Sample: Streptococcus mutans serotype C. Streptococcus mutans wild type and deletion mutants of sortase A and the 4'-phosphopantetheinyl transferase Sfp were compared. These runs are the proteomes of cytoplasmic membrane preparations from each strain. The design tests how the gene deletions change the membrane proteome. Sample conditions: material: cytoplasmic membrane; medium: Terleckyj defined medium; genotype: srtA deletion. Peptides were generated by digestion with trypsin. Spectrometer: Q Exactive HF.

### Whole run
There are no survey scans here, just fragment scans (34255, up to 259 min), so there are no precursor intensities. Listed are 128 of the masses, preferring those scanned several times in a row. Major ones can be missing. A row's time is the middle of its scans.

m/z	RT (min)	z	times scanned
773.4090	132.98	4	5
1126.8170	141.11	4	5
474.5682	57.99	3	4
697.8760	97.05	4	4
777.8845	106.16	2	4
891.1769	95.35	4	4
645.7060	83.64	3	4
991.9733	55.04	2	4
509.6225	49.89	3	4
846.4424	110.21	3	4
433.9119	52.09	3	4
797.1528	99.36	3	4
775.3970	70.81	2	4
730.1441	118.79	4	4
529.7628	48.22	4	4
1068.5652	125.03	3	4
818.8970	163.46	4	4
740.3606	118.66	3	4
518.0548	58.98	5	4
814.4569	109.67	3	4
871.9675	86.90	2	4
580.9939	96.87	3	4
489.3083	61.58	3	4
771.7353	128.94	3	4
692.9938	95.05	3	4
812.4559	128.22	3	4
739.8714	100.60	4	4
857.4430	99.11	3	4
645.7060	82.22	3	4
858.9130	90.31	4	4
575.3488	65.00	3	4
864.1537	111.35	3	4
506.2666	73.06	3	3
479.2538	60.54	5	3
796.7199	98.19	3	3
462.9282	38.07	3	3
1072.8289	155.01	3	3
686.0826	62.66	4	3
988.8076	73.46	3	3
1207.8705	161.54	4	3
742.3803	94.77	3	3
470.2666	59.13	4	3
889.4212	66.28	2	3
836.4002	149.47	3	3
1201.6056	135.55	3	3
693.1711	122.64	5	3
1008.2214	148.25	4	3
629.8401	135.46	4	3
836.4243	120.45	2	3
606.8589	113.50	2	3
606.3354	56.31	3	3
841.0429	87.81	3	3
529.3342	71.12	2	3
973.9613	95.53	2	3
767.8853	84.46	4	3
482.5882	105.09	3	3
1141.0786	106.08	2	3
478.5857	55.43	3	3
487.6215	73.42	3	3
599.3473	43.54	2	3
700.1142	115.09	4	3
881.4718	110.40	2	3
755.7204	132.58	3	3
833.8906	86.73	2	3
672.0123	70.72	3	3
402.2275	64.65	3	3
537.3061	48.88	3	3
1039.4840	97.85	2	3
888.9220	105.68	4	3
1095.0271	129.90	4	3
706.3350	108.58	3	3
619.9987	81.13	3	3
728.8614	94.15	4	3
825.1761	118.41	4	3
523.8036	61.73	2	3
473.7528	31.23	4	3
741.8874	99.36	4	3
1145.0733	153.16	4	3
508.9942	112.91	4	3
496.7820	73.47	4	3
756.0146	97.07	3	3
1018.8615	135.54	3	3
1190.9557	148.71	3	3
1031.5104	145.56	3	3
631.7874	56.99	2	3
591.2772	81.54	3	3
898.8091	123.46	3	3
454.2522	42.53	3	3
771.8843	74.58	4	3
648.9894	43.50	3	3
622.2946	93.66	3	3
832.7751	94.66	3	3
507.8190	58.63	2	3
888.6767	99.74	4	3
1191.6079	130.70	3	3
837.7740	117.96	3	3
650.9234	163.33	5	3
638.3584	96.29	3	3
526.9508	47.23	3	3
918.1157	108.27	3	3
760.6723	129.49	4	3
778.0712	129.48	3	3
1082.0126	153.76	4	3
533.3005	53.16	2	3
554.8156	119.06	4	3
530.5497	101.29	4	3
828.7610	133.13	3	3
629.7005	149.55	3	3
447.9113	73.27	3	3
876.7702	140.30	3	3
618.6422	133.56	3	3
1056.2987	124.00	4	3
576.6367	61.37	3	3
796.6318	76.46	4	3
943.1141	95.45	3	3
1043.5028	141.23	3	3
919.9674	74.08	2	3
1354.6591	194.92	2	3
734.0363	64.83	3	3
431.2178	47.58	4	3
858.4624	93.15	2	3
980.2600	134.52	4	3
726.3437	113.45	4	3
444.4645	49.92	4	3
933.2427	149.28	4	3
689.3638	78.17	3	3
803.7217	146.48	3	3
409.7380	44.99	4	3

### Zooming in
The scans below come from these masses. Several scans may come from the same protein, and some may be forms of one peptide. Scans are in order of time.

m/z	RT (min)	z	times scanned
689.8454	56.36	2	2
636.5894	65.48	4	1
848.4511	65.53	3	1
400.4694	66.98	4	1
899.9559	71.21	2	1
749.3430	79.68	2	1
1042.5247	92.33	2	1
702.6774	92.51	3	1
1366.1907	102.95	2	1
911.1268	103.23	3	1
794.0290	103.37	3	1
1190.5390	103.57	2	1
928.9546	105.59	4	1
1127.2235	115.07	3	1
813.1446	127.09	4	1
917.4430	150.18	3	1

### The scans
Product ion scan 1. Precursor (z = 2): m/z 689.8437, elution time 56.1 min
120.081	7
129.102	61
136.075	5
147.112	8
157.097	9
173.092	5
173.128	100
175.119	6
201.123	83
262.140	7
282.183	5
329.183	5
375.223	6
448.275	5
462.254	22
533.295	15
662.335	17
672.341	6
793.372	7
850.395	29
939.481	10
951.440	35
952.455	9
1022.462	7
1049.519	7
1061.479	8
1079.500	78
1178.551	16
Peaks accounted for:
147.112 → y1 +K
262.140 → y2 +D
375.223 → y3 +L
462.254 → y4 +S
533.295 → y5 +A
662.335 → y6 +E
793.372 → y7 +M
850.395 → y8 +G
951.440 → y9 +T
1079.500 → y11 +GA
201.123 → b2 +SL
129.102 → y1-H2O
1061.479 → y11-H2O
282.183 → b3-H2O
173.128 → a2
157.097 → int VG
173.092 → int AT
329.183 → int VGAT
Candidate: SLVGATGMEASLDK - fairly high

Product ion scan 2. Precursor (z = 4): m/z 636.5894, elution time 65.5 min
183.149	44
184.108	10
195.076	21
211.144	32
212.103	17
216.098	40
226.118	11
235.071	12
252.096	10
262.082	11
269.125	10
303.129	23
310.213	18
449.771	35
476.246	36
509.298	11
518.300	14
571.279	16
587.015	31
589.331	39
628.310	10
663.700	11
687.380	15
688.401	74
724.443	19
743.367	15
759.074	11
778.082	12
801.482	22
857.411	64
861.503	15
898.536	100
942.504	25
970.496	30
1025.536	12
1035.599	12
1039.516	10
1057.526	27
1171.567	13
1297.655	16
Peaks accounted for:
476.246 → y5
589.331 → y6 +L
688.401 → y7 +V
801.482 → y8 +I
898.536 → y9 +P
449.771 → y9^2
1035.599 → y10 +H
518.300 → y10^2
587.015 → y16^3
663.700 → y18^3 +DD
687.380 → y19^3 +A
759.074 → y21^3 +NT
778.082 → y22^3 +G
212.103 → b2 +NP
269.125 → b3 +G
509.298 → y10-H2O^2
195.076 → b2-NH3
252.096 → b3-NH3
1025.536 → b19-H2O^2
184.108 → a2
183.149 → int PI-CO
211.144 → int PI
216.098 → int NT
310.213 → int PIV
Candidate: NPGNTADDLRQNLVHPIVLGTGNK - fairly high

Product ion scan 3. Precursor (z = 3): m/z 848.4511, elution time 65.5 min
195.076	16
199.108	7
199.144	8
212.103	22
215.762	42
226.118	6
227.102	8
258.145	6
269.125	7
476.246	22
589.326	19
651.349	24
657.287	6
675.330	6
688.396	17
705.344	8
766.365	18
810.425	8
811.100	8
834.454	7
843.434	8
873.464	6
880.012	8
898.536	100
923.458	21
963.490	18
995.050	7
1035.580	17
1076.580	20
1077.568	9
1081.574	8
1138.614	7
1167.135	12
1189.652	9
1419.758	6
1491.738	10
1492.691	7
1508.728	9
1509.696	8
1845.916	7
The same neutral mass as scan 2, at another charge and at about the same time. The peaks in common include that scan's b2, b3, y5, y6, y7, y9 and y10.
Peaks accounted for:
476.246 → y5
589.326 → y6 +L
688.396 → y7 +V
898.536 → y9 +PI
1035.580 → y10 +H
880.012 → y16^2
995.050 → y18^2 +DD
212.103 → b2 +NP
269.125 → b3 +G
705.344 → b13^2
1508.728 → b14 +V
195.076 → b2-NH3
1491.738 → b14-NH3
Candidate: NPGNTADDLRQNLVHPIVLGTGNK - fairly high

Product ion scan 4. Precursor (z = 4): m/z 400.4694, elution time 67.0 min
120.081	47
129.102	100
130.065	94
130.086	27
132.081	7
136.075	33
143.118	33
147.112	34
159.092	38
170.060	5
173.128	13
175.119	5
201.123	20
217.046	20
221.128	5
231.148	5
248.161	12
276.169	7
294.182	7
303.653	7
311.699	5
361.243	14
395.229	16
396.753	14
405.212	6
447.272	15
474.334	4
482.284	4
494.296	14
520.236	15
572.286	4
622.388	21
Peaks accounted for:
147.112 → y1 +K
294.182 → y2 +F
395.229 → y3 +T
494.296 → y4 +V
622.388 → y5 +K
311.699 → y5^2
396.753 → y7^2 +GI
447.272 → y8^2 +T
276.169 → b2 +KF
405.212 → b3 +E
520.236 → b4 +D
129.102 → y1-H2O
130.086 → y1-NH3
173.128 → int VT-CO
201.123 → int VT
120.081 → immonium F
159.092 → immonium W
Candidate: KFEDWTGIKVTFK - high

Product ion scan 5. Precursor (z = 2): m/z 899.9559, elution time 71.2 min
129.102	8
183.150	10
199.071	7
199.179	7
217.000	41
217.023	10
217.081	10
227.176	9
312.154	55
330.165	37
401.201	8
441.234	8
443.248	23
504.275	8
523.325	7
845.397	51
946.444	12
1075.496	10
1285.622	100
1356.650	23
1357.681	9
Peaks accounted for:
504.275 → y4
845.397 → y7 +PED
946.444 → y8 +T
1075.496 → y9 +E
1285.622 → y11 +PI
1356.650 → y12 +A
217.081 → b2 +DT
330.165 → b3 +L
443.248 → b4 +L
129.102 → y1-H2O
199.071 → b2-H2O
312.154 → b3-H2O
199.179 → int LL-CO
227.176 → int LL
441.234 → int PIET
Candidate: DTLLAPIETPEDQQTK - high

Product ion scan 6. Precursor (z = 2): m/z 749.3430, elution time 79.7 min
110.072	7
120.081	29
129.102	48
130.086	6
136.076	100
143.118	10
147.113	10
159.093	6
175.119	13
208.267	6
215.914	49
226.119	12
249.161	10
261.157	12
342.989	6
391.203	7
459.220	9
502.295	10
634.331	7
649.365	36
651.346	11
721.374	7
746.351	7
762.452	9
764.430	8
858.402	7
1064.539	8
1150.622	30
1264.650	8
Peaks accounted for:
147.113 → y1 +K
261.157 → y2 +N
651.346 → y5 +NYL
764.430 → y6 +L
129.102 → y1-H2O
130.086 → y1-NH3
136.076 → immonium Y
159.093 → immonium W
Candidate: M[Oxidation]GNDNWLNYLNK - fairly high
Further peaks fit a co-eluting peptide: AVNEGDKVSTHGSPVSYEYISEKNPQYLFVLDR (5+, m/z 749.17): y1 175.119, y4 502.295, y5 649.365, y6 762.452, y9 1150.622

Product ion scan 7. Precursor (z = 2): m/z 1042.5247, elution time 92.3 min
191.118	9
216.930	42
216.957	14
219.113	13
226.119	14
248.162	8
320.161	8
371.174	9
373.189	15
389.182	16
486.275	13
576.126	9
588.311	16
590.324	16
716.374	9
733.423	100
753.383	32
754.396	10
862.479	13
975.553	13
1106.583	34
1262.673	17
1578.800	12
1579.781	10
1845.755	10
Peaks accounted for:
248.162 → y2 +TK
733.423 → y6
862.479 → y7 +E
975.553 → y8 +L
1106.583 → y9 +M
1262.673 → y11 +GV
1578.800 → y14 +SND
219.113 → b2 +AF
320.161 → b3 +T
389.182 → b4-H2O
191.118 → a2
226.119 → int PQ
373.189 → int PQF
486.275 → int PQFI
Candidate: AFTSVSNDGVMLEPQFITK - high

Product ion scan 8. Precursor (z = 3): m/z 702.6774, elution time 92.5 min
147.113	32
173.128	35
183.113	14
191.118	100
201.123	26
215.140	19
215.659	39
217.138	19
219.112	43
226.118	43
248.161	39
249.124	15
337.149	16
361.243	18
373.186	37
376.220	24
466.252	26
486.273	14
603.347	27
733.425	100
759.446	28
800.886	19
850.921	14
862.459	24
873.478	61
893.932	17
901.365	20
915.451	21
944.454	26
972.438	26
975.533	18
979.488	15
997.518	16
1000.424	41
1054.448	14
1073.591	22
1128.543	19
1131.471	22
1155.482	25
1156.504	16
Compared with scan 7, the neutral mass is about 21.98 Da heavier. The peaks in common include that scan's b2, y2, y6 and y8.
Peaks accounted for:
147.113 → y1 +K
248.161 → y2 +T
361.243 → y3 +I
733.425 → y6 +PQF
862.459 → y7 +E
975.533 → y8 +L
800.886 → y14^2
893.932 → y16^2 +SV
944.454 → y17^2 +T
219.112 → b2 +AF
901.365 → b9
1000.424 → b10 +V
1131.471 → b11 +M
191.118 → a2
972.438 → a10
215.140 → int IT
226.118 → int PQ
249.124 → int FT
373.186 → int PQF
486.273 → int PQFI
Candidate: AFTSVSNDGVMLEPQFITK with a sodium ion in place of a proton (+21.982 Da) (unlocalised) - fairly high

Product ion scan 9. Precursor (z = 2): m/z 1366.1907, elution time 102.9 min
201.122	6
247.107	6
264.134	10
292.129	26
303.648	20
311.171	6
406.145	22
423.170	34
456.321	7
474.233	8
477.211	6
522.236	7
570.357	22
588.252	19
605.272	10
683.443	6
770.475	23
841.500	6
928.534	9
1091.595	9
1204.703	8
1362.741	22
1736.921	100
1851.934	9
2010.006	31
Peaks accounted for:
456.321 → y4
570.357 → y6 +GG
683.443 → y7 +L
770.475 → y8 +S
841.500 → y9 +A
928.534 → y10 +S
1091.595 → y11 +Y
1204.703 → y12 +L
1362.741 → y14 +GT
1736.921 → y17 +PNY
1851.934 → y18 +D
2010.006 → y20 +GT
292.129 → b2 +QY
423.170 → b3 +M
522.236 → b4 +V
406.145 → b3-NH3
605.272 → b5-H2O
264.134 → a2
201.122 → int VT
311.171 → int GGPV
Candidate: QYMVTVGTDPNYGTLYSASLGGPVIK - high

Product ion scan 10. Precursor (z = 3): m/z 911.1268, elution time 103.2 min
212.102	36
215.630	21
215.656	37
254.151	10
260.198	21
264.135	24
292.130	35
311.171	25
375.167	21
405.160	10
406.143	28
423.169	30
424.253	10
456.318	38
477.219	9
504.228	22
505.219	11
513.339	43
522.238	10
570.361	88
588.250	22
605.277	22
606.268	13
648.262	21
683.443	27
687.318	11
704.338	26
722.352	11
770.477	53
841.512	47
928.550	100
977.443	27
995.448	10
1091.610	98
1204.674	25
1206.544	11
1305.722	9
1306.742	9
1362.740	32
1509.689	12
The same neutral mass as scan 9, in a different charge state and at about the same time. Shared peaks include scan 9's b4, y4, y6, y7, y8, y9, y10 and y11.
Peaks accounted for:
260.198 → y2 +IK
456.318 → y4 +PV
513.339 → y5 +G
570.361 → y6 +G
683.443 → y7 +L
770.477 → y8 +S
841.512 → y9 +A
928.550 → y10 +S
1091.610 → y11 +Y
292.130 → b2 +QY
423.169 → b3 +M
522.238 → b4 +V
722.352 → b6 +TV
995.448 → b9 +GTD
1206.544 → b11 +PN
405.160 → b3-H2O
406.143 → b3-NH3
504.228 → b4-H2O
605.277 → b5-H2O
704.338 → b6-H2O
977.443 → b9-H2O
264.135 → a2
212.102 → int PN
254.151 → int GPV
311.171 → int GGPV
375.167 → int PNY
Candidate: QYMVTVGTDPNYGTLYSASLGGPVIK - high

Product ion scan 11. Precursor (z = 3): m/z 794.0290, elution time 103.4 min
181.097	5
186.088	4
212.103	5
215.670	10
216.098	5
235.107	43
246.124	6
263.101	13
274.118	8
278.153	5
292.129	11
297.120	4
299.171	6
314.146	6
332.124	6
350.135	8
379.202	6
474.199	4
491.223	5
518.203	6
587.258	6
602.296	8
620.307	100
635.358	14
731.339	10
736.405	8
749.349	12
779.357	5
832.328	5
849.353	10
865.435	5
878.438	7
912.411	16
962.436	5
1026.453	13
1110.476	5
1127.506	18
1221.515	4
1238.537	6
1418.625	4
Peaks accounted for:
278.153 → y2 +MK
379.202 → y3 +T
620.307 → y6 +PGS
749.349 → y7 +E
912.411 → y8 +Y
1026.453 → y9 +N
1127.506 → y10 +T
1418.625 → y12 +YQ
263.101 → b2 +DF
350.135 → b3 +S
849.353 → b7
962.436 → b8 +L
181.097 → y3-H2O^2
602.296 → y6-H2O
731.339 → y7-H2O
1110.476 → y10-NH3
1238.537 → y11-NH3
332.124 → b3-H2O
518.203 → b4-H2O
832.328 → b7-NH3
235.107 → a2
186.088 → int NA
216.098 → int TN
246.124 → int SW-CO
274.118 → int SW
292.129 → int YQ
299.171 → int NAL
314.146 → int QNA
474.199 → int PGSTM
Candidate: DFSWQNALYQTNYEPGSTMK - fairly high

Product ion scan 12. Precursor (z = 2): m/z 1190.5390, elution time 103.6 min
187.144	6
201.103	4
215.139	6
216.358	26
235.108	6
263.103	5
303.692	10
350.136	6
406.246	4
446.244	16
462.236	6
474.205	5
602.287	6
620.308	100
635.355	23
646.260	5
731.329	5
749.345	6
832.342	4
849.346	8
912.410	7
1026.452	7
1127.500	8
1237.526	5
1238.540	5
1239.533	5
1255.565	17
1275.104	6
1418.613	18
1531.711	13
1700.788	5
The same neutral mass as scan 11, in a different charge state and at about the same time. Recurring here: that scan's b3, b7, y6, y7, y8, y9, y10 and y12.
Peaks accounted for:
620.308 → y6
749.345 → y7 +E
912.410 → y8 +Y
1026.452 → y9 +N
1127.500 → y10 +T
1255.565 → y11 +Q
1418.613 → y12 +Y
1531.711 → y13 +L
263.103 → b2 +DF
350.136 → b3 +S
849.346 → b7
602.287 → y6-H2O
731.329 → y7-H2O
1238.540 → y11-NH3
646.260 → b5-H2O
832.342 → b7-NH3
235.108 → a2
462.236 → int NALY
1239.533 → y11-NH3 13C
Candidate: DFSWQNALYQTNYEPGSTMK - fairly high

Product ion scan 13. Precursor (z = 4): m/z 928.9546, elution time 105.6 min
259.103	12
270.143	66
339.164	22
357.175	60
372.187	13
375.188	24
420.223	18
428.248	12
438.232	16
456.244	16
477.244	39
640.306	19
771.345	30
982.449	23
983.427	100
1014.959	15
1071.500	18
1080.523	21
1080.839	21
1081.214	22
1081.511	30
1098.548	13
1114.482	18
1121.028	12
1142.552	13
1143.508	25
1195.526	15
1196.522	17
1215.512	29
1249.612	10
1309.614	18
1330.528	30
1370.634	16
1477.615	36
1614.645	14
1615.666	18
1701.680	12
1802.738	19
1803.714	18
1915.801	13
Peaks accounted for:
420.223 → y3 +WSK
477.244 → y4 +G
640.306 → y5 +Y
771.345 → y6 +M
983.427 → y8 +PD
1114.482 → y9 +M
1215.512 → y10 +T
1330.528 → y11 +D
1477.615 → y12 +F
1614.645 → y13 +H
1701.680 → y14 +S
1802.738 → y15 +T
1915.801 → y16 +L
1014.959 → y17^2 +L
1071.500 → y18^2 +L
1121.028 → y19^2 +V
1370.634 → y23^2
1080.523 → y28^3
1142.552 → y30^3 +SV
375.188 → b4
1098.548 → b30^3
270.143 → b3-H2O
357.175 → b4-H2O
456.244 → b5-H2O
259.103 → int GSN
372.187 → int KEN
Candidate: TSVSVGSNLKENQQVLLLTSHFDTMPDMYGWSK - high

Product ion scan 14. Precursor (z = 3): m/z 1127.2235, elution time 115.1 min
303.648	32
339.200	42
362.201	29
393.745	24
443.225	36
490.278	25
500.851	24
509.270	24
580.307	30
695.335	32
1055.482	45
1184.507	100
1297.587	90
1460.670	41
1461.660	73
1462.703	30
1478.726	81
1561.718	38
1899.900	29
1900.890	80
Peaks accounted for:
362.201 → y3 +QSK
509.270 → y4 +F
580.307 → y5 +A
695.335 → y6 +D
1055.482 → y9 +TQM
1184.507 → y10 +E
1297.587 → y11 +L
1460.670 → y12 +Y
1561.718 → y13 +T
1899.900 → y16 +PIQ
443.225 → b4
1478.726 → b14
339.200 → int PIQ
1900.890 → y16 13C
Candidate: KAQDGKDVYTTLSAPIQTYLETQMDAFQSK picked at isotope +2 - fairly high

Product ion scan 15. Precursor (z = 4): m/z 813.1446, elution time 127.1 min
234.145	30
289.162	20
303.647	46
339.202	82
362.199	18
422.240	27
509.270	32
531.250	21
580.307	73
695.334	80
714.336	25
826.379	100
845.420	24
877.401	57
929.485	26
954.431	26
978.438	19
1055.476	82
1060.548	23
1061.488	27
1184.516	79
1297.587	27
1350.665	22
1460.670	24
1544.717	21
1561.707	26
Peaks accounted for:
234.145 → y2 +SK
362.199 → y3 +Q
509.270 → y4 +F
580.307 → y5 +A
695.334 → y6 +D
826.379 → y7 +M
954.431 → y8 +Q
1055.476 → y9 +T
1184.516 → y10 +E
1297.587 → y11 +L
1460.670 → y12 +Y
1561.707 → y13 +T
714.336 → b7
877.401 → b8 +Y
978.438 → b9 +T
1350.665 → b13
1544.717 → y13-NH3
1061.488 → b10-H2O
531.250 → b10-H2O^2
339.202 → int PIQ
Candidate: AQDGKDVYTTLSAPIQTYLETQMDAFQSK - high

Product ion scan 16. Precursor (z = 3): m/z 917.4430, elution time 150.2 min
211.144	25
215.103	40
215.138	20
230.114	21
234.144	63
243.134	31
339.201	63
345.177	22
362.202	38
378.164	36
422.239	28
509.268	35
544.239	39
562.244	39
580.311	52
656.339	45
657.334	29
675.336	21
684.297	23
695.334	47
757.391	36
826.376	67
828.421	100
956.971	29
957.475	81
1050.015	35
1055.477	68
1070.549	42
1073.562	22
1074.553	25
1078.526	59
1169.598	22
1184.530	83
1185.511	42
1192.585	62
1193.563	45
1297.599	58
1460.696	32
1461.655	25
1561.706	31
Compared with scan 15, this peptide measures about 499.24 Da lighter. The peaks in common include that scan's y5, y6, y7, y9, y10, y11, y12 and y13. Shifted by that mass: scan 15's b8 to 378.164 (b3 here).
Peaks accounted for:
234.144 → y2 +SK
362.202 → y3 +Q
509.268 → y4 +F
580.311 → y5 +A
695.334 → y6 +D
826.376 → y7 +M
1055.477 → y9 +TQ
1184.530 → y10 +E
1297.599 → y11 +L
1460.696 → y12 +Y
1561.706 → y13 +T
215.103 → b2 +DV
378.164 → b3 +Y
345.177 → y3-NH3
562.244 → b5-H2O
675.336 → b6-H2O
211.144 → int PI
215.138 → int TL
230.114 → int QT
243.134 → int LE
339.201 → int PIQ
Candidate: DVYTTLSAPIQTYLETQMDAFQSK - high

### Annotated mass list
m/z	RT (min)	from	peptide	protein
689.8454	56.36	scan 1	SLVGATGMEASLDK	pbp2x
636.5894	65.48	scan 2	NPGNTADDLRQNLVHPIVLGTGNK	pbp2x
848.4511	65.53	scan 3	NPGNTADDLRQNLVHPIVLGTGNK	pbp2x
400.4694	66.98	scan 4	KFEDWTGIKVTFK	pbp2x
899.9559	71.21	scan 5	DTLLAPIETPEDQQTK	pbp2x
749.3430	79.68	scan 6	M[Oxidation]GNDNWLNYLNK	pbp2x
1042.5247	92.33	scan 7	AFTSVSNDGVMLEPQFITK	pbp2x
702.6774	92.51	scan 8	AFTSVSNDGVMLEPQFITK with a sodium ion in place of a proton (+21.982 Da) (unlocalised)	pbp2x
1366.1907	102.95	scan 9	QYMVTVGTDPNYGTLYSASLGGPVIK	pbp2x
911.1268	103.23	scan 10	QYMVTVGTDPNYGTLYSASLGGPVIK	pbp2x
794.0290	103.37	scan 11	DFSWQNALYQTNYEPGSTMK	pbp2x
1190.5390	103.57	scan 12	DFSWQNALYQTNYEPGSTMK	pbp2x
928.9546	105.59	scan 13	TSVSVGSNLKENQQVLLLTSHFDTMPDMYGWSK	pbp2x
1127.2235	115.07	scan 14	KAQDGKDVYTTLSAPIQTYLETQMDAFQSK picked at isotope +2	pbp2x
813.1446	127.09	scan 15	AQDGKDVYTTLSAPIQTYLETQMDAFQSK	pbp2x
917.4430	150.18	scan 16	DVYTTLSAPIQTYLETQMDAFQSK	pbp2x

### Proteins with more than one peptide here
- Scans 1, 2, 3, 4, 5, 6, 7, 8, 9, 10, 11, 12, 13, 14, 15 and 16: 12 peptides of Penicillin-binding protein PBP2X (pbp2x, A0AAX1K0V7). These scans cover residues 213-226, 255-284, 323-342, 409-420, 466-484, 515-540, 618-633, 643-666, 670-702 and 707-719 of its 749 residues.